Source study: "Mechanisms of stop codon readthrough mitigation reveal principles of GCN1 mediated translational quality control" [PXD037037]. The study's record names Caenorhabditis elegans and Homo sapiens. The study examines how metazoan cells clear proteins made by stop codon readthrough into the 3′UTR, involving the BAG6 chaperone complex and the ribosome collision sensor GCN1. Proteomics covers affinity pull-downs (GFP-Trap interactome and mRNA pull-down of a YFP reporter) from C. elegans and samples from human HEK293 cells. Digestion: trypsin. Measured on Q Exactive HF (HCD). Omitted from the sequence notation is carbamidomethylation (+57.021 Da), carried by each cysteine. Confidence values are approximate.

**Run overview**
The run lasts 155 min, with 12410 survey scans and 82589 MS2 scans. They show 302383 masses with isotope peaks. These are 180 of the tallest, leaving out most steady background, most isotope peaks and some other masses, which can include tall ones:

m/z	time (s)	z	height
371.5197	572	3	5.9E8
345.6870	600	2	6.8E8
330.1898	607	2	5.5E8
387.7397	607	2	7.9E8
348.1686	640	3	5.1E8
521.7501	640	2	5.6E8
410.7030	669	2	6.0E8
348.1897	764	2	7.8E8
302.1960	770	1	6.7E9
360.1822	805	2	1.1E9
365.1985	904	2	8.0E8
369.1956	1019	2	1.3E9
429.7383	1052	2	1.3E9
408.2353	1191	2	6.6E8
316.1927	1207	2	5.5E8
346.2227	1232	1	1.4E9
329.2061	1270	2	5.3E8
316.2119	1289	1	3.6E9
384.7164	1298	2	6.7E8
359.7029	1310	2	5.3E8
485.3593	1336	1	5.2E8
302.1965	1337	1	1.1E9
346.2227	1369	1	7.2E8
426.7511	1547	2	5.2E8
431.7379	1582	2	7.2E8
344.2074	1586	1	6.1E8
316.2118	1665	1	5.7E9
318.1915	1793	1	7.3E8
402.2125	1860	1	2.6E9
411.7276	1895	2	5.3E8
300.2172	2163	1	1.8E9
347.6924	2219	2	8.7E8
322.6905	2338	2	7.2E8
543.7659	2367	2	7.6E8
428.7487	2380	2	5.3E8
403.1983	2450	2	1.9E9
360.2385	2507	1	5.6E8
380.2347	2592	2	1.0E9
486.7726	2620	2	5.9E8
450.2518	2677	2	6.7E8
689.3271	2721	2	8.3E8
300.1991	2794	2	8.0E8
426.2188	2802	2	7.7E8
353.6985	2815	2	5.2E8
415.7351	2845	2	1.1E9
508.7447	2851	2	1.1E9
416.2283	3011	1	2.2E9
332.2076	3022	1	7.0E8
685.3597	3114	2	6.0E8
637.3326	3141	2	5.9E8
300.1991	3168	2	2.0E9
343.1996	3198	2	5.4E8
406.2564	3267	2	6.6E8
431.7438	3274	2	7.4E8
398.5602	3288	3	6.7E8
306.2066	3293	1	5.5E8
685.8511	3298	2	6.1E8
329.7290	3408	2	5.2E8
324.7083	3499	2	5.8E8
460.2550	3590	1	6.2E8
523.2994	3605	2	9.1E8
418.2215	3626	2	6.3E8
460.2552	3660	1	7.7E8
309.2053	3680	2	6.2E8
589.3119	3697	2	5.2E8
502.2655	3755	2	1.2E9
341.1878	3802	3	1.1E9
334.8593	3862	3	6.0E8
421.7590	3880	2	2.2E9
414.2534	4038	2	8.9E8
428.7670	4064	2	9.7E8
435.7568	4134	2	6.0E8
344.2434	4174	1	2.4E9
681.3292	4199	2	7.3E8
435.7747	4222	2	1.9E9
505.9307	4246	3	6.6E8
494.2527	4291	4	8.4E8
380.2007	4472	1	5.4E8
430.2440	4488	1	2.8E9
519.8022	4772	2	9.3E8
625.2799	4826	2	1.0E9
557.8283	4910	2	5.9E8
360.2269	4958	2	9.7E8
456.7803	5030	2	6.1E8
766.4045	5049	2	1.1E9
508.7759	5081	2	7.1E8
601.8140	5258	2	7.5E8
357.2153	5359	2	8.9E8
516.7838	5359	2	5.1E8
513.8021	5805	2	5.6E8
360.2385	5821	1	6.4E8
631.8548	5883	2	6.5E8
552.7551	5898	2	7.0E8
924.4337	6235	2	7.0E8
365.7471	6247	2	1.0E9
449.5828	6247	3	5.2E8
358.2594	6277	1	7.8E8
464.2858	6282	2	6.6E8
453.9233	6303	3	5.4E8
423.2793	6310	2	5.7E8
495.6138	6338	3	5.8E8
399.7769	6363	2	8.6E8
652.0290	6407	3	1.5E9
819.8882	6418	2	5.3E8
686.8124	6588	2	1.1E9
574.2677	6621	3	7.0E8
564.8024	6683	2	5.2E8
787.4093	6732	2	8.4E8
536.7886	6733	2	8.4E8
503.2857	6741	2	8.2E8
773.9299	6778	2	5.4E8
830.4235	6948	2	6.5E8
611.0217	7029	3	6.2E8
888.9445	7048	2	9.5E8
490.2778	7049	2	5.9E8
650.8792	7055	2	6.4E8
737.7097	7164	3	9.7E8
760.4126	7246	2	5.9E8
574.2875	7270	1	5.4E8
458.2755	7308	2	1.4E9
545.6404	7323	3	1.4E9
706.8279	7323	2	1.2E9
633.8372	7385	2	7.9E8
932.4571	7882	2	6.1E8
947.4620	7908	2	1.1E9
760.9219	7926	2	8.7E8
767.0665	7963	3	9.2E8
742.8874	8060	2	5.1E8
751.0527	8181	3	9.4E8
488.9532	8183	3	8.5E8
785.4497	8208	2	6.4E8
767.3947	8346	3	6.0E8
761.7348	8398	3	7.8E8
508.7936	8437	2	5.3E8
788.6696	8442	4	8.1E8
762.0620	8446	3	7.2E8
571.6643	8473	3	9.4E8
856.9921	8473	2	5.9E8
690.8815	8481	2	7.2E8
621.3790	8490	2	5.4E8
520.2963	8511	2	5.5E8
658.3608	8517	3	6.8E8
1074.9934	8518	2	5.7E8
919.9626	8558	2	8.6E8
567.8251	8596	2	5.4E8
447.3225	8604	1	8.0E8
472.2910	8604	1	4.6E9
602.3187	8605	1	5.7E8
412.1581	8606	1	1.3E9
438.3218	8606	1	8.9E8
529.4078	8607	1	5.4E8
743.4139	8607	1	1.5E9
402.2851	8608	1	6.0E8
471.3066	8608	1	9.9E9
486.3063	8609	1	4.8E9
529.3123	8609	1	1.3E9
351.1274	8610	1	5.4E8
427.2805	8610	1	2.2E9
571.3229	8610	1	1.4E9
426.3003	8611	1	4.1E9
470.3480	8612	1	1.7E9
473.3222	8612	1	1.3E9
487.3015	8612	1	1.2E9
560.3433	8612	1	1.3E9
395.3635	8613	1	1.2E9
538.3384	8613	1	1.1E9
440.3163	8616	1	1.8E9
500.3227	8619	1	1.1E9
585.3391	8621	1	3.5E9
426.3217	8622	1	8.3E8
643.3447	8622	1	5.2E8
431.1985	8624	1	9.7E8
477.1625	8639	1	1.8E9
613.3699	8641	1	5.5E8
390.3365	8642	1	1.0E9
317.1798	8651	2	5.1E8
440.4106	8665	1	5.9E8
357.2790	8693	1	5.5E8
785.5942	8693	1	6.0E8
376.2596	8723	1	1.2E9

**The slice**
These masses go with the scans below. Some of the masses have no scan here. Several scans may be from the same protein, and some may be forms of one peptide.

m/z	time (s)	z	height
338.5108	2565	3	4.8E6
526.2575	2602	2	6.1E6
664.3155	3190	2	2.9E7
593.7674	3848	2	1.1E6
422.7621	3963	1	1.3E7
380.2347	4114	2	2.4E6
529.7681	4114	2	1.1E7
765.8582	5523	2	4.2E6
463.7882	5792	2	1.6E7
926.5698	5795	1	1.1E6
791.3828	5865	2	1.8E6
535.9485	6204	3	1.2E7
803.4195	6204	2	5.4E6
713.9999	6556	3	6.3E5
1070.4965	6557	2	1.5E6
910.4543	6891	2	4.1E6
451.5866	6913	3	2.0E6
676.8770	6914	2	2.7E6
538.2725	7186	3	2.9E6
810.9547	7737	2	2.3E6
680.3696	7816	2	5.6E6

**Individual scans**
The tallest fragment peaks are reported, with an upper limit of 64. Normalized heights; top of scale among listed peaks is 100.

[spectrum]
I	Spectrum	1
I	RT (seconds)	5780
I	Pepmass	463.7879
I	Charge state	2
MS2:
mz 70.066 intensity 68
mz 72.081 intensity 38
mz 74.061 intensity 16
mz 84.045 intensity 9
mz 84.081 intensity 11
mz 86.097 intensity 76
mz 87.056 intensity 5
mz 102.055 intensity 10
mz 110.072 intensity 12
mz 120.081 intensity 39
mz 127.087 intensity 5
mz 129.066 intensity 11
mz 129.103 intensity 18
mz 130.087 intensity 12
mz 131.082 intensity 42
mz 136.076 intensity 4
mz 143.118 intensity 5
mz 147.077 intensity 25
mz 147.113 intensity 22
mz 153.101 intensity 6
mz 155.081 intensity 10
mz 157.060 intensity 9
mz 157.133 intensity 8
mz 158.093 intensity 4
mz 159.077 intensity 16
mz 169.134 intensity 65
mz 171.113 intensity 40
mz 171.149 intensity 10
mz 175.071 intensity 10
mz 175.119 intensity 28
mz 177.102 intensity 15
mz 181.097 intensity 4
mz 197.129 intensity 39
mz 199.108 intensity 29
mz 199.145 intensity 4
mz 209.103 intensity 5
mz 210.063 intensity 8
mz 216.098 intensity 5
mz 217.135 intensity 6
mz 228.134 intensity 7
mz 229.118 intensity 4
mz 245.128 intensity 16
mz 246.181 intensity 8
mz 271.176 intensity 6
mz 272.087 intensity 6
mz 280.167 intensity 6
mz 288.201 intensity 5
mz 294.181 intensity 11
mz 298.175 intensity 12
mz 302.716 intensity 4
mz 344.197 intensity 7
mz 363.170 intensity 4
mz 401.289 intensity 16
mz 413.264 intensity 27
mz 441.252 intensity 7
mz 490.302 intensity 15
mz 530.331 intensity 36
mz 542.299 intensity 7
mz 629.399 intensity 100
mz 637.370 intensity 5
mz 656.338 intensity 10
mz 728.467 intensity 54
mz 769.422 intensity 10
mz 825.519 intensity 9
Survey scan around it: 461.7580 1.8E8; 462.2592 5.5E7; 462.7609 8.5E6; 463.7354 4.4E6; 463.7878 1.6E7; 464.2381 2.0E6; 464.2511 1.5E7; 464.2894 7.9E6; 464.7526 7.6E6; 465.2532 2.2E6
Suggested sequence: TPVVELIR
Estimated confidence: high
Source protein: Innexin-12 (inx-12, O01634)
Peak identities:
m/z 70.066: imm. P
m/z 72.081: imm. V
m/z 74.061: a1
m/z 84.045: imm. E-H2O
m/z 86.097: imm. L/I
m/z 102.055: imm. E
m/z 158.093: y1-NH3
m/z 169.134: int PV-CO
m/z 171.113: a2
m/z 171.149: int VV-CO
m/z 175.119: y1
m/z 181.097: b2-H2O
m/z 197.129: int PV
m/z 199.108: b2
m/z 199.145: int VV
m/z 229.118: int VE
m/z 271.176: y2-NH3
m/z 280.167: b3-H2O
m/z 288.201: y2
m/z 298.175: b3
m/z 401.289: y3
m/z 413.264: y7^2
m/z 530.331: y4
m/z 629.399: y5
m/z 728.467: y6
m/z 825.519: y7
Probably mixed in: SAINTFFK, charge 2, m/z 464.25; its peaks: y1 147.113, b2 159.077, y2 294.181, y3 441.252, y4 542.299, y5 656.338, y6 769.422

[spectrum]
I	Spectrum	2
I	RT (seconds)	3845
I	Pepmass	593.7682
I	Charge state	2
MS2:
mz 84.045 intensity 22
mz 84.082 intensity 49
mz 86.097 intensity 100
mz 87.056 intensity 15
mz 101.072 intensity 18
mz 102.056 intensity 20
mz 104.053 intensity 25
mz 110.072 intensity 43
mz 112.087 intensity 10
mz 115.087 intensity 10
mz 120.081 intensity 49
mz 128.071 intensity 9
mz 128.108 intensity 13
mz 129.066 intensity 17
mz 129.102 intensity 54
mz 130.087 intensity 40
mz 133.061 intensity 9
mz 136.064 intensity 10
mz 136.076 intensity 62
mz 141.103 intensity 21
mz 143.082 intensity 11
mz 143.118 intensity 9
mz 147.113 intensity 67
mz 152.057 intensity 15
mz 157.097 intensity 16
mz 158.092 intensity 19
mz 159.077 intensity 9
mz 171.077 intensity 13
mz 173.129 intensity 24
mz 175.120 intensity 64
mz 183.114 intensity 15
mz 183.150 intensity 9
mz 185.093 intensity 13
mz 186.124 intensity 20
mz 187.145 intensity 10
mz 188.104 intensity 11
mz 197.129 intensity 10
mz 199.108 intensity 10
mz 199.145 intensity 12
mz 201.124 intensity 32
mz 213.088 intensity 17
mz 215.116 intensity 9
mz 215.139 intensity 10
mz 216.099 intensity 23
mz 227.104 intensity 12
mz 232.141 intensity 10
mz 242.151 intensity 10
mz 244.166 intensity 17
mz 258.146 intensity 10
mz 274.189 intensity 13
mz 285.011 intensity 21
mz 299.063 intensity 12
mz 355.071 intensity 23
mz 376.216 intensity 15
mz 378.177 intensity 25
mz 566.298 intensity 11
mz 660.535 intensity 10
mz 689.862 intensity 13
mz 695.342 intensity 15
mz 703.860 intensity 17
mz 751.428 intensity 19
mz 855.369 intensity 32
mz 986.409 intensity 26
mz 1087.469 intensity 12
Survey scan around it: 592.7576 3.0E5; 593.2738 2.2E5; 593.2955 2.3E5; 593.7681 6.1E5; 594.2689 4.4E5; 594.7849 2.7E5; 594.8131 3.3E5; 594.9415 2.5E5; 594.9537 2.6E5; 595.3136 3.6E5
Suggested sequence: VTMCEYEVR
Estimated confidence: high
Source protein: Innexin-12 (inx-12, O01634)
Peak identities:
m/z 84.045: imm. E-H2O
m/z 102.056: imm. E
m/z 104.053: imm. M
m/z 112.087: imm. R-NH3
m/z 136.076: imm. Y
m/z 158.092: y1-NH3
m/z 173.129: a2
m/z 175.120: y1
m/z 183.114: b2-H2O
m/z 201.124: b2
m/z 274.189: y2
m/z 566.298: y4
m/z 695.342: y5
m/z 855.369: y6
m/z 986.409: y7
m/z 1087.469: y8

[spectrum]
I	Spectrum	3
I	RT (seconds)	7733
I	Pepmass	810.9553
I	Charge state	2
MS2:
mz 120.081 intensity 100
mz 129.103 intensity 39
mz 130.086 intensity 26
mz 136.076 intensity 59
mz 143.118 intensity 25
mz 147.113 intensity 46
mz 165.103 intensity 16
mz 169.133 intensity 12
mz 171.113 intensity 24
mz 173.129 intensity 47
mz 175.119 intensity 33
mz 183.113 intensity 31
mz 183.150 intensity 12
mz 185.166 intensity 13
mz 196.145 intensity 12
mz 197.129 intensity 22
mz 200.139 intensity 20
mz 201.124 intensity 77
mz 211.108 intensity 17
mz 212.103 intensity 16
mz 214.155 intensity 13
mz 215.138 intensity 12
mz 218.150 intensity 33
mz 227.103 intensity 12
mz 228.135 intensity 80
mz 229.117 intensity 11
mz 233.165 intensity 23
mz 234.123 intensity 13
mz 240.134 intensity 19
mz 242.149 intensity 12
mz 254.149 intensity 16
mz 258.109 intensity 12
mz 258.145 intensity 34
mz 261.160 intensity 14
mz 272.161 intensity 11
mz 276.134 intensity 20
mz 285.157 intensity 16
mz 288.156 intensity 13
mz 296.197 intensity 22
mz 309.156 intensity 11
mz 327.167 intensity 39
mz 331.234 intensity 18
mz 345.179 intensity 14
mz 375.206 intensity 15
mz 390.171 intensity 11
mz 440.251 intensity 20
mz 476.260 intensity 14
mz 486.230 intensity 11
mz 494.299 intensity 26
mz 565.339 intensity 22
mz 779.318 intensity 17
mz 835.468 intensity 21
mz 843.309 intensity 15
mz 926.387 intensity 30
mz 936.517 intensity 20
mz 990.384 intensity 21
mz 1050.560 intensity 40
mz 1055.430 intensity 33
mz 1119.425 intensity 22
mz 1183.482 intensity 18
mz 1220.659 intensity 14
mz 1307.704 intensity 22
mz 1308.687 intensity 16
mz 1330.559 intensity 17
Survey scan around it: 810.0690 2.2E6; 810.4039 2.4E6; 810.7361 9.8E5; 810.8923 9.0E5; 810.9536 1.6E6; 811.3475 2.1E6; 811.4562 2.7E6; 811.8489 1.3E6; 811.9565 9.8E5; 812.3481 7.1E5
Suggested sequence: ISISGINTGNVAYLAK
Estimated confidence: high
Source protein: Aspartate aminotransferase (got-2.1, O01804)
Peak identities:
m/z 129.103: y1-H2O
m/z 130.086: y1-NH3
m/z 136.076: imm. Y
m/z 147.113: y1
m/z 173.129: a2
m/z 183.113: b2-H2O
m/z 200.139: y2-H2O
m/z 201.124: b2
m/z 218.150: y2
m/z 240.134: int ISG-H2O
m/z 258.145: int ISG
m/z 285.157: int GIN
m/z 288.156: int SIS
m/z 296.197: b3-H2O
m/z 331.234: y3
m/z 345.179: int SISG
m/z 440.251: b5-H2O
m/z 494.299: y4
m/z 565.339: y5
m/z 835.468: y8
m/z 936.517: y9
m/z 1050.560: y10
m/z 1220.659: y12
m/z 1307.704: y13

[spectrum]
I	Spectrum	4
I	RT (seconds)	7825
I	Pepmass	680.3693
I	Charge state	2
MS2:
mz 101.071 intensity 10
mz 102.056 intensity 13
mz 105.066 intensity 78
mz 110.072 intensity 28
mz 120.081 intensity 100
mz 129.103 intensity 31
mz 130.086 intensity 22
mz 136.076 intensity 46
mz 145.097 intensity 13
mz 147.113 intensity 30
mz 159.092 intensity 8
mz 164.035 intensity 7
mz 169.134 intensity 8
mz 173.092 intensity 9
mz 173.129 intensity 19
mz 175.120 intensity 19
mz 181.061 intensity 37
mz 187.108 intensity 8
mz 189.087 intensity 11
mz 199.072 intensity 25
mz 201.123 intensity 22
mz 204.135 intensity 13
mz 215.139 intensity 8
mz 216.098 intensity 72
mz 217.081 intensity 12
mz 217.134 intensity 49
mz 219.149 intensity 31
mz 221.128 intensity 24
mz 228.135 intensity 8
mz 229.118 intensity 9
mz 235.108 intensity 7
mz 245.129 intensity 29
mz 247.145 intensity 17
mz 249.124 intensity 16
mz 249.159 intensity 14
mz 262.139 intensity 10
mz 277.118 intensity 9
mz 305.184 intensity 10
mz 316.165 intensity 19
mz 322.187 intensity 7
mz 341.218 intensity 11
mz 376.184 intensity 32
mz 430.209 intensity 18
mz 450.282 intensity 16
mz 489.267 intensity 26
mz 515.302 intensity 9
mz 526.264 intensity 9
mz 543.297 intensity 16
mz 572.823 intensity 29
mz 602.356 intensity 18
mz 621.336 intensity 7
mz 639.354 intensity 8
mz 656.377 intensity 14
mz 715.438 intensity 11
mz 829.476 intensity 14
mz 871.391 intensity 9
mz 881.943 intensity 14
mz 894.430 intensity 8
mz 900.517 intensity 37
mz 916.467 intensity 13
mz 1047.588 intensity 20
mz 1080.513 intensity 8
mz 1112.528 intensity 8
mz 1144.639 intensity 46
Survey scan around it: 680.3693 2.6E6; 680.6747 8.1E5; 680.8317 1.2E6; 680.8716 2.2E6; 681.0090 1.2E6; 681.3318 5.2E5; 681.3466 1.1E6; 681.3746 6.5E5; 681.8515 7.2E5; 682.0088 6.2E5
Suggested sequence: SQPFANLLLNDK
Estimated confidence: high
Source protein: Carboxylic ester hydrolase (cest-17, Q21266)
Peak identities:
m/z 101.071: imm. Q
m/z 120.081: imm. F
m/z 129.103: y1-H2O
m/z 130.086: y1-NH3
m/z 147.113: y1
m/z 199.072: b2-NH3
m/z 216.098: b2
m/z 262.139: y2
m/z 316.165: int PFA
m/z 341.218: int NLL
m/z 376.184: y3
m/z 430.209: int PFAN
m/z 489.267: y4
m/z 543.297: int PFANL
m/z 572.823: y10^2
m/z 602.356: y5
m/z 656.377: int PFANLL
m/z 715.438: y6
m/z 829.476: y7
m/z 900.517: y8
m/z 1047.588: y9
m/z 1144.639: y10

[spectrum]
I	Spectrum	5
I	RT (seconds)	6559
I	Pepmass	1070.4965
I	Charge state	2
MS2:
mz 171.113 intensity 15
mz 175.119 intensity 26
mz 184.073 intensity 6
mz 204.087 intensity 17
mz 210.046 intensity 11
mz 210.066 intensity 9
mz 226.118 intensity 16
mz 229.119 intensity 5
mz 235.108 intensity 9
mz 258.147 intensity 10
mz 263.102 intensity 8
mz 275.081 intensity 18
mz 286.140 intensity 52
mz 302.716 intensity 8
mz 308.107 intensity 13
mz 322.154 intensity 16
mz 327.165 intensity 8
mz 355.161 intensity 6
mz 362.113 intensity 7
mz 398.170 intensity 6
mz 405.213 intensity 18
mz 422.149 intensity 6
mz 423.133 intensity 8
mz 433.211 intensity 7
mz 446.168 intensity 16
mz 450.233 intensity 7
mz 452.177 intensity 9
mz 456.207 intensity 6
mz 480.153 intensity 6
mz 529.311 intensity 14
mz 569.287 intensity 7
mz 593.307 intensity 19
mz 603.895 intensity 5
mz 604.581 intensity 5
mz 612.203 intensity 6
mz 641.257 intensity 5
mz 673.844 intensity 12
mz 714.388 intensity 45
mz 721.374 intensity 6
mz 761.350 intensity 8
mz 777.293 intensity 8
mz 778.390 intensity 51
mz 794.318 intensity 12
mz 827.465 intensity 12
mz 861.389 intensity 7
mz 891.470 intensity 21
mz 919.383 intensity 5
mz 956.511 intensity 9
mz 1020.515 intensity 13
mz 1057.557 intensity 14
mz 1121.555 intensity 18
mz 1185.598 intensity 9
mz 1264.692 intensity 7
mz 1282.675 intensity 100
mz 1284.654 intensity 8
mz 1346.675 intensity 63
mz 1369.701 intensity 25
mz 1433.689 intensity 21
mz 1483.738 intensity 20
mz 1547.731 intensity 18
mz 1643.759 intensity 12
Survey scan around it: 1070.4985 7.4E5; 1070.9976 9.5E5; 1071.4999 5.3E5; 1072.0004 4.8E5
Suggested sequence: GLDFCNSPQTEIGQGTIM[Oxidation]R
Estimated confidence: high
Source protein: UPAR/Ly6 domain-containing protein (CELE_F55B11.4, O17890)
Peak identities:
m/z 171.113: b2
m/z 175.119: y1
m/z 226.118: int PQ
m/z 229.119: int LD
m/z 235.108: int DF-CO
m/z 258.147: a3
m/z 263.102: int DF
m/z 275.081: int CN
m/z 286.140: b3
m/z 308.107: int FC
m/z 322.154: y2
m/z 327.165: int PQT
m/z 362.113: int CNS
m/z 405.213: a4
m/z 422.149: int FCN
m/z 423.133: int DFC
m/z 433.211: b4
m/z 456.207: int PQTE
m/z 529.311: y5-CH4SO
m/z 593.307: y5
m/z 673.844: y12^2
m/z 714.388: y7-CH4SO
m/z 721.374: y6
m/z 761.350: y7-NH3
m/z 777.293: b7-NH3
m/z 778.390: y7
m/z 794.318: b7
m/z 891.470: y8
m/z 956.511: y9-CH4SO
m/z 1020.515: y9
m/z 1057.557: y10-CH4SO
m/z 1121.555: y10
m/z 1282.675: y12-CH4SO
m/z 1346.675: y12
m/z 1369.701: y13-CH4SO
m/z 1433.689: y13
m/z 1547.731: y14

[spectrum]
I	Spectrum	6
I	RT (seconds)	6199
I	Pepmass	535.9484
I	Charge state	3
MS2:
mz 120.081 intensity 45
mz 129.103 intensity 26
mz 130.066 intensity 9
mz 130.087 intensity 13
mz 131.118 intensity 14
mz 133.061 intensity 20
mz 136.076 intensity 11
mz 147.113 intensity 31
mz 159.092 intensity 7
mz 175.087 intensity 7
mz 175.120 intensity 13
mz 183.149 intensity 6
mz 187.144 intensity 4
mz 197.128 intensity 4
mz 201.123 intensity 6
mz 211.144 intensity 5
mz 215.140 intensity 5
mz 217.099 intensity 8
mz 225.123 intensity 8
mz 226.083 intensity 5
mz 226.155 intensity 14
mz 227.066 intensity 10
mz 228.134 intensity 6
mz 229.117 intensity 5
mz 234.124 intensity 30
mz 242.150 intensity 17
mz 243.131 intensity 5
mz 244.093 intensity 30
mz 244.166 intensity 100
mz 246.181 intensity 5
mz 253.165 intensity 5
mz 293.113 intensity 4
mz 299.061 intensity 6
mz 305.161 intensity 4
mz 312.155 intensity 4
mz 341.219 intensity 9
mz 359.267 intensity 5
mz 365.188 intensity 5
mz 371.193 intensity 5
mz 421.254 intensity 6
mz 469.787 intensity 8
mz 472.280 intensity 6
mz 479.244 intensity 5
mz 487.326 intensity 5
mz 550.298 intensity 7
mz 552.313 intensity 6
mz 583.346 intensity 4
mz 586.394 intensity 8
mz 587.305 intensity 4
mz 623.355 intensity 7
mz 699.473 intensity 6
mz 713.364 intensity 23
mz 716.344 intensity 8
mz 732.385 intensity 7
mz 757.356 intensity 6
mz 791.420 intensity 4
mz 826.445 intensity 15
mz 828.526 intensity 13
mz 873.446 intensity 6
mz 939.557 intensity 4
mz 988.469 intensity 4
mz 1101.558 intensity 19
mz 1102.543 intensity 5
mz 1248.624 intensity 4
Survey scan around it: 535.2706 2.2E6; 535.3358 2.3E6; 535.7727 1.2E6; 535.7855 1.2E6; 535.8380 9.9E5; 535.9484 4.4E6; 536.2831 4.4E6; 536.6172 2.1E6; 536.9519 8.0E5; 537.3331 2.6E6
Suggested sequence: NFIRPYVEDIDPK
Estimated confidence: high
Source protein: Innexin-12 (inx-12, O01634)
Peak identities:
m/z 120.081: imm. F
m/z 129.103: y1-H2O
m/z 130.087: y1-NH3
m/z 136.076: imm. Y
m/z 147.113: y1
m/z 226.155: y2-H2O
m/z 234.124: a2
m/z 244.166: y2
m/z 472.280: y4
m/z 587.305: y5
m/z 716.344: y6
m/z 791.420: b6
Probably mixed in: IQEIVQLVK, charge 2, m/z 535.34; its peaks: b2 242.150, y2 246.181, y3 359.267, b3 371.193, y4 487.326, b5 583.346, y5 586.394, y6 699.473

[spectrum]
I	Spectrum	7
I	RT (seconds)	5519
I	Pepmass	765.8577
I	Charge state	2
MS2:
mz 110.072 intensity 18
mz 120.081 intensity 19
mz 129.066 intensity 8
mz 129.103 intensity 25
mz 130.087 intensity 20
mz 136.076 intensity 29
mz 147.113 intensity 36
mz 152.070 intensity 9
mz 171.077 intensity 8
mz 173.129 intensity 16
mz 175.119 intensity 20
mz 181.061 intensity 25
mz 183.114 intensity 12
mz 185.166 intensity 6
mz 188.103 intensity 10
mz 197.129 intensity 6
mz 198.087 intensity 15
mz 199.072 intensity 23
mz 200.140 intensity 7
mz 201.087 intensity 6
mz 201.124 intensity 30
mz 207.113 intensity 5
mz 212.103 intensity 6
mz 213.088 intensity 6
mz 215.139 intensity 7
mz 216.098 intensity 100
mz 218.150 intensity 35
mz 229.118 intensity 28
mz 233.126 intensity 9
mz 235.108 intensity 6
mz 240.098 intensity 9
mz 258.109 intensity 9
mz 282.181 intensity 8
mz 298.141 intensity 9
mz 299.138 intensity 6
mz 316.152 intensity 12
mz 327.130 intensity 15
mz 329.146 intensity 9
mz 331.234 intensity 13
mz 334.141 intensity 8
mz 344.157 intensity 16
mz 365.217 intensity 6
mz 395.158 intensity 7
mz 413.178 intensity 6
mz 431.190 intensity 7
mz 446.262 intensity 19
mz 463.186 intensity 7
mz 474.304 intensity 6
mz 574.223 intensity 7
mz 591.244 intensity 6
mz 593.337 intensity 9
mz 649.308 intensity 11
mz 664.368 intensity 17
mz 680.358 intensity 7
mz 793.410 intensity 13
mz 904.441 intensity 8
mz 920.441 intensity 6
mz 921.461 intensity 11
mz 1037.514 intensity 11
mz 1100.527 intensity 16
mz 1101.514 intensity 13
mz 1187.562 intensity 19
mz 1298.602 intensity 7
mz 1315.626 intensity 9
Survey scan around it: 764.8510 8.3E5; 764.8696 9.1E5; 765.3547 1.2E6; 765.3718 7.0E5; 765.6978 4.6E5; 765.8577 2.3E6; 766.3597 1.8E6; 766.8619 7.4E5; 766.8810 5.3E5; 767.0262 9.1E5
Suggested sequence: unassigned

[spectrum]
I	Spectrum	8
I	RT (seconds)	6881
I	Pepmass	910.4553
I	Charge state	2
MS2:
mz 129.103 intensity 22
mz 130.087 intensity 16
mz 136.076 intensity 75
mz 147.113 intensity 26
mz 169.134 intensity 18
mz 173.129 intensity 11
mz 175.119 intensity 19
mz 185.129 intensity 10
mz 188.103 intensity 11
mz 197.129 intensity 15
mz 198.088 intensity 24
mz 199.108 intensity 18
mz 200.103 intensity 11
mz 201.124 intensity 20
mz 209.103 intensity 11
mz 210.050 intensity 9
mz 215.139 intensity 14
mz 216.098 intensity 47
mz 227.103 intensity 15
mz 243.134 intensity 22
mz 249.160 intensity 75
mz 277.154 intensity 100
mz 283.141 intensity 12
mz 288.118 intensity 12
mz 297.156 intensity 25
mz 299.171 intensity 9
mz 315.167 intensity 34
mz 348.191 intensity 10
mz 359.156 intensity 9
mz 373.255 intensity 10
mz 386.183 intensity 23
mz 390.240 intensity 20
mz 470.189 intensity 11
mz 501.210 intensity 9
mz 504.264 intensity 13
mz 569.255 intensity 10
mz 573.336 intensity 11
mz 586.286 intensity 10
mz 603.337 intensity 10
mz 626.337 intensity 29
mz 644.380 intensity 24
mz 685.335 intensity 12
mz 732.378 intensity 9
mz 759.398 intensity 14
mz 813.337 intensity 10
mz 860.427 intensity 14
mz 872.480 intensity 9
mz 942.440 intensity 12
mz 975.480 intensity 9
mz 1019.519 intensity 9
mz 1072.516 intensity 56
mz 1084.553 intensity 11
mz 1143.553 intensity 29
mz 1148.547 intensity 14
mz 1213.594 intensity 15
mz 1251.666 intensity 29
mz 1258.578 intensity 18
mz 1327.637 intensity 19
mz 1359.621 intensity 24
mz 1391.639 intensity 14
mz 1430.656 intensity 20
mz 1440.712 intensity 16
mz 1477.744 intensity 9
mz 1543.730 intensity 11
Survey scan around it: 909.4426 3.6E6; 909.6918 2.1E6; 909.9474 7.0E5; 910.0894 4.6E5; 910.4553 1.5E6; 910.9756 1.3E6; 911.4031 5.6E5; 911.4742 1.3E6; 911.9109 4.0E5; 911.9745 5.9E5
Suggested sequence: IYLATDAPDQEVDELK
Estimated confidence: high
Source protein: GDP-fucose protein O-fucosyltransferase 2 (pad-2, Q8WR51)
Peak identities:
m/z 129.103: y1-H2O
m/z 130.087: y1-NH3
m/z 136.076: imm. Y
m/z 147.113: y1
m/z 185.129: int LA
m/z 215.139: int EL-CO
m/z 243.134: int EL
m/z 249.160: a2
m/z 277.154: b2
m/z 288.118: int ATD
m/z 348.191: int YLA
m/z 359.156: int ATDA
m/z 390.240: b3
m/z 470.189: int PDQE
m/z 504.264: y4
m/z 569.255: int PDQEV
m/z 603.337: y5
m/z 732.378: y6
m/z 860.427: y7
m/z 942.440: b9-H2O
m/z 975.480: y8
m/z 1072.516: y9
m/z 1143.553: y10
m/z 1258.578: y11
m/z 1359.621: y12
m/z 1430.656: y13
m/z 1543.730: y14

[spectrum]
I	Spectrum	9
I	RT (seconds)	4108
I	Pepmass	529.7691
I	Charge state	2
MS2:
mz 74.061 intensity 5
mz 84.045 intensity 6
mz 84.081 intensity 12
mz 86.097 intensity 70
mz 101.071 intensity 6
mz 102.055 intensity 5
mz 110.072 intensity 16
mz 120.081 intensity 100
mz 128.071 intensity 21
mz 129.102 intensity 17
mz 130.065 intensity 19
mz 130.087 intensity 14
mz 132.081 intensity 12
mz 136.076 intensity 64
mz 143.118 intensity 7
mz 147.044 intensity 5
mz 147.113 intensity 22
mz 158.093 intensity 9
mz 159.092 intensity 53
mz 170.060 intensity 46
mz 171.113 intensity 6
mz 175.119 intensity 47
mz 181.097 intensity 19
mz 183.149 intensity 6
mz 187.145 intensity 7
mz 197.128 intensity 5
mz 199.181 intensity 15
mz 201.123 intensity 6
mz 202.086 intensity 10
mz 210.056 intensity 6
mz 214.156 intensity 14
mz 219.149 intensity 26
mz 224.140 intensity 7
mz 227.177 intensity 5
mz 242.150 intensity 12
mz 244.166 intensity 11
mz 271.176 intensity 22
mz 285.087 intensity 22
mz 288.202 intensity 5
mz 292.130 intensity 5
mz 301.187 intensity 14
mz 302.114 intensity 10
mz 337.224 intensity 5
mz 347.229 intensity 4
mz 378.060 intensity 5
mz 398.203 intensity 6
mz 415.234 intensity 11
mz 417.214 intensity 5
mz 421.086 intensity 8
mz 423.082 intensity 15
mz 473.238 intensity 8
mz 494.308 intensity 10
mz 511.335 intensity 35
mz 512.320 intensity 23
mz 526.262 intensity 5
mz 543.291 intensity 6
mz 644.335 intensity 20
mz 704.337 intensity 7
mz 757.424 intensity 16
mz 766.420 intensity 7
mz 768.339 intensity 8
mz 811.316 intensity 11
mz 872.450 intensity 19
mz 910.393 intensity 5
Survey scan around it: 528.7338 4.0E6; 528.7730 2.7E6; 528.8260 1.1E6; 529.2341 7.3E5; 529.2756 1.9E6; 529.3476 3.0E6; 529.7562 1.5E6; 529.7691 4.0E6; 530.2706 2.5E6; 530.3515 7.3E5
Suggested sequence: WDLTQNGPK
Estimated confidence: high
Source protein: IgGFc-binding protein-like (CELE_T01D3.6, G5EDT4)
Peak identities:
m/z 74.061: imm. T
m/z 84.045: imm. Q-NH3
m/z 84.081: imm. K-NH3
m/z 86.097: imm. L/I
m/z 101.071: imm. Q
m/z 129.102: y1-H2O
m/z 130.087: y1-NH3
m/z 147.113: y1
m/z 159.092: imm. W
m/z 244.166: y2
m/z 301.187: y3
m/z 302.114: b2
m/z 398.203: y4-NH3
m/z 415.234: y4
m/z 526.262: y5-NH3
m/z 543.291: y5
m/z 644.335: y6
m/z 757.424: y7
m/z 872.450: y8

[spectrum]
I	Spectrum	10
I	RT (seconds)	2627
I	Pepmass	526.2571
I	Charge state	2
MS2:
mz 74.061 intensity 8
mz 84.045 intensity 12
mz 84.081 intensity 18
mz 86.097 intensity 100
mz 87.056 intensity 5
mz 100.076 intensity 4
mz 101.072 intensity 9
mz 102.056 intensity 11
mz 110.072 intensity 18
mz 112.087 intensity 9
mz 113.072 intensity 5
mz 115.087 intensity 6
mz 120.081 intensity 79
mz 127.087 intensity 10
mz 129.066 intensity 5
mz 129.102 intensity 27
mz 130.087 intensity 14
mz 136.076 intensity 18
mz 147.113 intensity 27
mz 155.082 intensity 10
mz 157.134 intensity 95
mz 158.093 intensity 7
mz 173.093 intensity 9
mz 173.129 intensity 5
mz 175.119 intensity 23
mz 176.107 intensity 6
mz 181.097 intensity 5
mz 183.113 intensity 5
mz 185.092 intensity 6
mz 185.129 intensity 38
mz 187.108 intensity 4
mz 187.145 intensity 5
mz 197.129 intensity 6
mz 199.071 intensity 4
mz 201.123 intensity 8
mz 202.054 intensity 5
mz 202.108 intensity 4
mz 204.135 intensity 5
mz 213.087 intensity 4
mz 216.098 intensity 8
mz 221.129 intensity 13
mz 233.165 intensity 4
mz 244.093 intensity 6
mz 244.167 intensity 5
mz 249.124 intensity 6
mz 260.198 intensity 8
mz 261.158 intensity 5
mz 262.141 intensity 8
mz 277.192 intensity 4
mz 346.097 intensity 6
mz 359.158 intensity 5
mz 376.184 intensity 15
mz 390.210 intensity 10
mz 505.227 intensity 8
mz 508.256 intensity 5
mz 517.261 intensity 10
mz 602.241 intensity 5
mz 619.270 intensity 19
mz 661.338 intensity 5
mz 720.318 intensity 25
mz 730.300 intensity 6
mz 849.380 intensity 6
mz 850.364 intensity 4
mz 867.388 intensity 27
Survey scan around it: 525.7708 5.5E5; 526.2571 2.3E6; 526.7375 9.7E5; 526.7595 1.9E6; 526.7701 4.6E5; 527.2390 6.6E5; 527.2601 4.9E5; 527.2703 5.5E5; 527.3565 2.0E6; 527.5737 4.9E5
Suggested sequence: ALFTNENDK
Estimated confidence: high
Source protein: Multifunctional protein pyr-1 (pyr-1, Q18990)
Peak identities:
m/z 74.061: imm. T
m/z 84.045: imm. E-H2O
m/z 84.081: imm. K-NH3
m/z 86.097: imm. L/I
m/z 87.056: imm. N
m/z 102.056: imm. E
m/z 120.081: imm. F
m/z 129.102: y1-H2O
m/z 130.087: y1-NH3
m/z 147.113: y1
m/z 157.134: a2
m/z 185.129: b2
m/z 216.098: int TN
m/z 221.129: int FT-CO
m/z 233.165: int LF-CO
m/z 244.093: int NE
m/z 249.124: int FT
m/z 261.158: int LF
m/z 262.141: y2
m/z 359.158: y3-NH3
m/z 376.184: y3
m/z 505.227: y4
m/z 602.241: y5-NH3
m/z 619.270: y5
m/z 720.318: y6
m/z 849.380: y7-H2O
m/z 850.364: y7-NH3
m/z 867.388: y7

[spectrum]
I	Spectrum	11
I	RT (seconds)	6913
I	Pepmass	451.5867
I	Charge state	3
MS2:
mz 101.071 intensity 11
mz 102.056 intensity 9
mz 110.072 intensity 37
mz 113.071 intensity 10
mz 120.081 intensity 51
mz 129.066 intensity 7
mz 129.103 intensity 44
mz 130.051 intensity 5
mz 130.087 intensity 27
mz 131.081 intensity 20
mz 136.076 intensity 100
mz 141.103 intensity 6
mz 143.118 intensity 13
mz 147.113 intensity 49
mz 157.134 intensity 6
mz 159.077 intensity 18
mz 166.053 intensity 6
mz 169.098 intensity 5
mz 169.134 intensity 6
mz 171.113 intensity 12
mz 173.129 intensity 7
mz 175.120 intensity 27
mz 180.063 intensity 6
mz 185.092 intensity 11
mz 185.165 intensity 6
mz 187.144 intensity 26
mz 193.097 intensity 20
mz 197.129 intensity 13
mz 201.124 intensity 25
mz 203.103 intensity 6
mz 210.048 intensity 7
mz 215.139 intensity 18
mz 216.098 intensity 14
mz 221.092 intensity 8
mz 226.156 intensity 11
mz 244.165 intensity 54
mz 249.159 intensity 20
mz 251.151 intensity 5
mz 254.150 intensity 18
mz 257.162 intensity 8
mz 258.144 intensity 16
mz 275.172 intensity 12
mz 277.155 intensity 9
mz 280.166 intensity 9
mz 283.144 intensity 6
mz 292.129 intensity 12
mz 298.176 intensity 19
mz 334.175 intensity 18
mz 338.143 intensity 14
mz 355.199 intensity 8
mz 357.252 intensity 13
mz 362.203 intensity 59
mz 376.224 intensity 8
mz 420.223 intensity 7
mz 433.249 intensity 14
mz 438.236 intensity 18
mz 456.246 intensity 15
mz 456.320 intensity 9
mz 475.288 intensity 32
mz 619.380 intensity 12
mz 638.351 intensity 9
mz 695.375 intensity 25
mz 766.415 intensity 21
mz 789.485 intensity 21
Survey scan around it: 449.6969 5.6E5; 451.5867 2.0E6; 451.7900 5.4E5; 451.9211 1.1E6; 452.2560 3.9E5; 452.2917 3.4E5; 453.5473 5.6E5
Suggested sequence: GTITTIAGYISQK
Estimated confidence: high
Source protein: Innexin-12 (inx-12, O01634)
Peak identities:
m/z 101.071: imm. Q
m/z 129.066: int AG
m/z 129.103: y1-H2O
m/z 130.087: y1-NH3
m/z 131.081: a2
m/z 136.076: imm. Y
m/z 147.113: y1
m/z 159.077: b2
m/z 173.129: int IS-CO
m/z 185.092: int TT-H2O
m/z 187.144: int TI-CO
m/z 193.097: int GY-CO
m/z 197.129: int TI-H2O
m/z 201.124: int IS
m/z 203.103: int TT
m/z 215.139: int TI
m/z 216.098: int SQ
m/z 221.092: int GY
m/z 244.165: a3
m/z 249.159: int YI-CO
m/z 254.150: b3-H2O
m/z 257.162: y2-H2O
m/z 258.144: y2-NH3
m/z 275.172: y2
m/z 277.155: int YI
m/z 292.129: int AGY
m/z 334.175: int GYI
m/z 355.199: b4-H2O
m/z 362.203: y3
m/z 456.246: b5-H2O
m/z 475.288: y4
m/z 638.351: y5
m/z 695.375: y6
m/z 766.415: y7
Probably mixed in: LGLYVLPK, charge 2, m/z 451.79; its peaks: b2 171.113, y3 357.252, y4 456.320, y5 619.380, y7 789.485

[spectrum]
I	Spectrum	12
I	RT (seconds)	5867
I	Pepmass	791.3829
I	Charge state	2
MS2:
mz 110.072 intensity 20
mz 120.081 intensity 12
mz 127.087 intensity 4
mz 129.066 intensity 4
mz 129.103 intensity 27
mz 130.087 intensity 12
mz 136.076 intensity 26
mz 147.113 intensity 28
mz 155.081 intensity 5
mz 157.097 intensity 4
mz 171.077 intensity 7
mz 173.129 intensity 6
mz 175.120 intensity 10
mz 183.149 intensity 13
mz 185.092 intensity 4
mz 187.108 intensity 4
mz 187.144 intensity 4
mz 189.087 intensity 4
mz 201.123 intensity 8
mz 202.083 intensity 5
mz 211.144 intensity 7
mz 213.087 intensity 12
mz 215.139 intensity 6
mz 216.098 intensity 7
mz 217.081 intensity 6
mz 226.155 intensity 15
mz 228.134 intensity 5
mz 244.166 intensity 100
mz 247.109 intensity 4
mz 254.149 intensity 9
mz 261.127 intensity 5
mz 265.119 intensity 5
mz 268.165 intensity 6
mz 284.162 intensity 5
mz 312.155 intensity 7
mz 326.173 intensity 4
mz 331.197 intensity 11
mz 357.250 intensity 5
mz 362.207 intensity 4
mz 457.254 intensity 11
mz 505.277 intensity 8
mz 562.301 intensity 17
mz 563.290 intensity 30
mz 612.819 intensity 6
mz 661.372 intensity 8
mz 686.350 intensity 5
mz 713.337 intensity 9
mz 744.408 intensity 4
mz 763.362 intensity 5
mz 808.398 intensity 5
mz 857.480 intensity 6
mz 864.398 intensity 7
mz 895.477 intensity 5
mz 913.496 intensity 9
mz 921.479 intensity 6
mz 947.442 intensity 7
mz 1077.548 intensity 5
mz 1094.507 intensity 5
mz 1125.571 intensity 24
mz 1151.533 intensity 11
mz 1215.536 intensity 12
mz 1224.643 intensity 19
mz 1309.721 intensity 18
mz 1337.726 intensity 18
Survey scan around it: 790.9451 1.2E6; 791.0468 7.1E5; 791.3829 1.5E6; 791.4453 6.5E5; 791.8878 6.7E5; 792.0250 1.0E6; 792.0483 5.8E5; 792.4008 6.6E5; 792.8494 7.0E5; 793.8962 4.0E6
Suggested sequence: VGPLGFM[Oxidation]TTGDEVSR
Estimated confidence: fairly high
Source protein: Carboxylic ester hydrolase (cest-32, Q95YC4)
Peak identities:
m/z 120.081: imm. F
m/z 129.103: a2
m/z 157.097: b2
m/z 175.120: y1
m/z 226.155: a3
m/z 254.149: b3
m/z 713.337: y13^2
m/z 763.362: y7
m/z 864.398: y8
m/z 947.442: y9-CH4SO
m/z 1094.507: y10-CH4SO
m/z 1151.533: y11-CH4SO
m/z 1215.536: y11

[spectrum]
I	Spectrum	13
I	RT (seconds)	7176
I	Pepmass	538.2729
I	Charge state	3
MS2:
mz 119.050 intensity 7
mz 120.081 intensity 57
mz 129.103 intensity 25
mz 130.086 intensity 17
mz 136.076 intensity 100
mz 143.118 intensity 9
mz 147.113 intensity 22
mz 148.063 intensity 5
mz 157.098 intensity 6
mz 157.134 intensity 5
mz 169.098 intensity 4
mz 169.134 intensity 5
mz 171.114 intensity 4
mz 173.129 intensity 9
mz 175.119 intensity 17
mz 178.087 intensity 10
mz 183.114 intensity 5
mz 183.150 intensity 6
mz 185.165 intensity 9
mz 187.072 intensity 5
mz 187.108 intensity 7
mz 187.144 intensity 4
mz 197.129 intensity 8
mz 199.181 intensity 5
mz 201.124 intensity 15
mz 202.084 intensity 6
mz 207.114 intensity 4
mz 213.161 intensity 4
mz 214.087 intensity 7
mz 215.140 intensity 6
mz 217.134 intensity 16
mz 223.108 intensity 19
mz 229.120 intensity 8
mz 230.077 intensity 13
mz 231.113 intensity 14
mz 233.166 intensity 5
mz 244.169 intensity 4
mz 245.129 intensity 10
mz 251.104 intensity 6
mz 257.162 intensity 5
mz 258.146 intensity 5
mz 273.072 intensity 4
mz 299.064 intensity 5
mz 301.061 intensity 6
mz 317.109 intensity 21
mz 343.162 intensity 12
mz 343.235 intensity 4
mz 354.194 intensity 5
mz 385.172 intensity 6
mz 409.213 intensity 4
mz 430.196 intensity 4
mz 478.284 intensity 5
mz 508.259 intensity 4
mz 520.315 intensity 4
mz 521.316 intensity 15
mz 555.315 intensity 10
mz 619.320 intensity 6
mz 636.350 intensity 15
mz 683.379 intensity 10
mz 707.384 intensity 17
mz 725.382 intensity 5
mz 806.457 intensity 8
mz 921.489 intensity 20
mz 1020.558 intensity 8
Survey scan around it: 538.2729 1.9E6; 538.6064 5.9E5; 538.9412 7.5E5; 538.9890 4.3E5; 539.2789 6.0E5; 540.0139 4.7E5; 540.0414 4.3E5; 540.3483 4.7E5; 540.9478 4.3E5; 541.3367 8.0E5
Suggested sequence: YSNDLVDVADAFRK
Estimated confidence: high
Source protein: GDP-fucose protein O-fucosyltransferase 2 (pad-2, Q8WR51)
Peak identities:
m/z 120.081: imm. F
m/z 129.103: y1-H2O
m/z 130.086: y1-NH3
m/z 136.076: imm. Y
m/z 143.118: int VA-CO
m/z 147.113: y1
m/z 171.114: int VA
m/z 185.165: int LV-CO
m/z 187.072: int AD
m/z 201.124: int DL-CO
m/z 202.084: int SN
m/z 213.161: int LV
m/z 217.134: y3-NH3^2
m/z 223.108: a2
m/z 229.120: int DL
m/z 230.077: int ND
m/z 251.104: b2
m/z 317.109: int SND
m/z 343.162: int NDL
m/z 354.194: y6^2
m/z 430.196: int SNDL
m/z 521.316: y4
m/z 619.320: y5-NH3
m/z 636.350: y5
m/z 707.384: y6
m/z 725.382: y13^2
m/z 806.457: y7
m/z 921.489: y8
m/z 1020.558: y9

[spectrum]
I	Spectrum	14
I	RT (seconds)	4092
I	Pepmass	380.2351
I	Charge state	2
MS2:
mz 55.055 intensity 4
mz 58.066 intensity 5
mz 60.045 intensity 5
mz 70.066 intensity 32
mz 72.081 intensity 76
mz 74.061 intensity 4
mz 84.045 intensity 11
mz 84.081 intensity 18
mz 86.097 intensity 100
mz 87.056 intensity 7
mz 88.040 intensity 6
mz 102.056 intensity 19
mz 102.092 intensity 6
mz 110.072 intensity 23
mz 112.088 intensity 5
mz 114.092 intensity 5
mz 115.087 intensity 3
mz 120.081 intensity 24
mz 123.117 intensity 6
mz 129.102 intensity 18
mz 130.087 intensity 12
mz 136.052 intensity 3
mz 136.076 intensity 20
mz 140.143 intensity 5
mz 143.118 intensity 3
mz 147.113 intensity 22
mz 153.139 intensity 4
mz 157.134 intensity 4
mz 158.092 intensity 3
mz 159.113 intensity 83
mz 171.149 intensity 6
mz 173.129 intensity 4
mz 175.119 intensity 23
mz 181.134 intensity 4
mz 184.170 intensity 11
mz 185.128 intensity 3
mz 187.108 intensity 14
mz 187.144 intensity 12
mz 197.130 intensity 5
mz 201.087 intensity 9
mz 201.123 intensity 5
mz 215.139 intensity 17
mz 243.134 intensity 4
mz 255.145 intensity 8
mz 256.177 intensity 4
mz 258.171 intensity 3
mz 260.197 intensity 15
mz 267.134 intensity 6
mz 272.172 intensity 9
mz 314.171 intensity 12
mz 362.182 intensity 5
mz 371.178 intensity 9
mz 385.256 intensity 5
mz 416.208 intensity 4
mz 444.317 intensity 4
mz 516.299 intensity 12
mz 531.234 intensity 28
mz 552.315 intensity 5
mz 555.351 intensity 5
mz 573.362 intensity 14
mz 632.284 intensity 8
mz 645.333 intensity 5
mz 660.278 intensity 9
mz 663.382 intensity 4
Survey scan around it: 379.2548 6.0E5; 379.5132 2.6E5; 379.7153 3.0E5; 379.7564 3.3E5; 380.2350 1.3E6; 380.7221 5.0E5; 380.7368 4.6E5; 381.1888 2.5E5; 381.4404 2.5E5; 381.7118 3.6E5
Suggested sequence: SVEALLK
Estimated confidence: low
Next best: SVEALIK - very low
The sequence fits with Ile and with Leu.
Source protein: Multifunctional protein pyr-1 (pyr-1, Q18990) (or a close relative)
Peak identities (first sequence):
m/z 60.045: a1
m/z 72.081: imm. V
m/z 84.045: imm. E-H2O
m/z 84.081: imm. K-NH3
m/z 86.097: imm. L/I
m/z 102.056: imm. E
m/z 129.102: y1-H2O
m/z 130.087: y1-NH3
m/z 147.113: y1
m/z 157.134: int AL-CO
m/z 159.113: a2
m/z 185.128: int AL
m/z 187.108: b2
m/z 201.087: int EA
m/z 260.197: y2
m/z 314.171: int EAL
m/z 444.317: y4
m/z 555.351: y5-H2O
m/z 573.362: y5

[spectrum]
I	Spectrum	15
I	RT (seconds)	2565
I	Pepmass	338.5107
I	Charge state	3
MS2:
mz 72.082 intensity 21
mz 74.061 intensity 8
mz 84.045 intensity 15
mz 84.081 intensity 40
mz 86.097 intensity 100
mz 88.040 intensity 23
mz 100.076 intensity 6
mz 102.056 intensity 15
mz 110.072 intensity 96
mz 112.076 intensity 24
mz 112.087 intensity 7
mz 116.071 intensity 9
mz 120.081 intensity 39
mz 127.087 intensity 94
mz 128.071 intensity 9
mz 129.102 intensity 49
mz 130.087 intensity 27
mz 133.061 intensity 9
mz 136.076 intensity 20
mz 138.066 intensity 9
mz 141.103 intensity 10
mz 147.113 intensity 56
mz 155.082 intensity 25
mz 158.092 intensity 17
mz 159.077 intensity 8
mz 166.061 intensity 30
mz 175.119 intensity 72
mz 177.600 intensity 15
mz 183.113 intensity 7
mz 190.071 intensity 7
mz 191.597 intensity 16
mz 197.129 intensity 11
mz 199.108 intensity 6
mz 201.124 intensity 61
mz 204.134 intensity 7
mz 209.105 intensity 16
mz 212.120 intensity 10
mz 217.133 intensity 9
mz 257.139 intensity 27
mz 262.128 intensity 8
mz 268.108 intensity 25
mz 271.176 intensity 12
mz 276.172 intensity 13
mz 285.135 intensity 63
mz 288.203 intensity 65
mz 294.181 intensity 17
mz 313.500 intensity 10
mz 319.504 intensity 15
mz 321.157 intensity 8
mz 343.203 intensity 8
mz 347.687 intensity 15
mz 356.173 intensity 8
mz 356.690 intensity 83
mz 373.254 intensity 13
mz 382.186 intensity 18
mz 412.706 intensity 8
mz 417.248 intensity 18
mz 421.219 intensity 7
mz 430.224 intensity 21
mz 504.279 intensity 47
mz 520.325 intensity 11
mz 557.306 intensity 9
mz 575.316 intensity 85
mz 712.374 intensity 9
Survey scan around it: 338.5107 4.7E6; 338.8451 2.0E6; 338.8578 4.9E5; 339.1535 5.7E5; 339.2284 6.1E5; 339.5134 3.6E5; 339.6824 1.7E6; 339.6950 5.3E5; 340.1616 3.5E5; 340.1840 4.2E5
Suggested sequence: GPFHASELR
Estimated confidence: high
Source protein: Carboxylic ester hydrolase (cest-17, Q21266)
Peak identities:
m/z 84.045: imm. E-H2O
m/z 86.097: imm. L/I
m/z 102.056: imm. E
m/z 110.072: imm. H
m/z 112.087: imm. R-NH3
m/z 120.081: imm. F
m/z 127.087: a2
m/z 155.082: b2
m/z 158.092: y1-NH3
m/z 159.077: int AS
m/z 175.119: y1
m/z 209.105: int HA
m/z 257.139: int FH-CO
m/z 271.176: y2-NH3
m/z 285.135: int FH
m/z 288.203: y2
m/z 319.504: y8^3
m/z 347.687: y6-H2O^2
m/z 356.173: int FHA
m/z 356.690: y6^2
m/z 382.186: int PFH
m/z 417.248: y3
m/z 421.219: y7-H2O^2
m/z 430.224: y7^2
m/z 504.279: y4
m/z 557.306: y5-H2O
m/z 575.316: y5
m/z 712.374: y6

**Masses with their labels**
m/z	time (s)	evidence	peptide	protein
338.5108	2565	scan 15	GPFHASELR	cest-17
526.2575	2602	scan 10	ALFTNENDK	pyr-1
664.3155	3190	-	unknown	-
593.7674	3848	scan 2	VTMCEYEVR	inx-12
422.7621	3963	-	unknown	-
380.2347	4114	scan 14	SVEALLK (I or L uncertain)	pyr-1 (or a close relative)
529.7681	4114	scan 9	WDLTQNGPK	IgGFc-binding protein-like (G5EDT4)
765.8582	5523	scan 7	unknown	-
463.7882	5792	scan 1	TPVVELIR	inx-12
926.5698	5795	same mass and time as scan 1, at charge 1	TPVVELIR	inx-12
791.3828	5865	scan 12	VGPLGFM[Oxidation]TTGDEVSR	cest-32
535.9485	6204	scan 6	NFIRPYVEDIDPK	inx-12
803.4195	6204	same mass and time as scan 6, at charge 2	NFIRPYVEDIDPK	inx-12
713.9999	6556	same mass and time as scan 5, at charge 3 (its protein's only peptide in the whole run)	GLDFCNSPQTEIGQGTIM[Oxidation]R	UPAR/Ly6 domain-containing protein (O17890) (rests on one peptide)
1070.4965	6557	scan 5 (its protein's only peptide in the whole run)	GLDFCNSPQTEIGQGTIM[Oxidation]R	UPAR/Ly6 domain-containing protein (O17890) (rests on one peptide)
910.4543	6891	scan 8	IYLATDAPDQEVDELK	pad-2
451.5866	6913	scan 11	GTITTIAGYISQK	inx-12
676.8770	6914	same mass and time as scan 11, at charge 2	GTITTIAGYISQK	inx-12
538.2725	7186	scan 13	YSNDLVDVADAFRK	pad-2
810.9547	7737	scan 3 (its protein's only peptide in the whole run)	ISISGINTGNVAYLAK	got-2.1 (rests on one peptide)
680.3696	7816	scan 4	SQPFANLLLNDK	cest-17

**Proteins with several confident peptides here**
- Scans 1, 2, 6 and 11: 4 peptides of Innexin-12 (inx-12, O01634). These scans cover residues 163-175, 253-261, 318-330 and 364-371 of its 408 residues.
- Scans 4 and 15: 2 peptides of Carboxylic ester hydrolase (cest-17, Q21266). These scans cover residues 458-466 and 516-527 of its 571 residues.
- Scans 8 and 13: 2 peptides of GDP-fucose protein O-fucosyltransferase 2 (pad-2, Q8WR51). These scans cover residues 239-252 and 324-339 of its 424 residues.
- Scans 10 and 14: 2 peptides of Multifunctional protein pyr-1 (pyr-1, Q18990). These scans cover residues 313-321 and 1341-1347 of its 2198 residues. 1 of the peptides could also come from a close relative.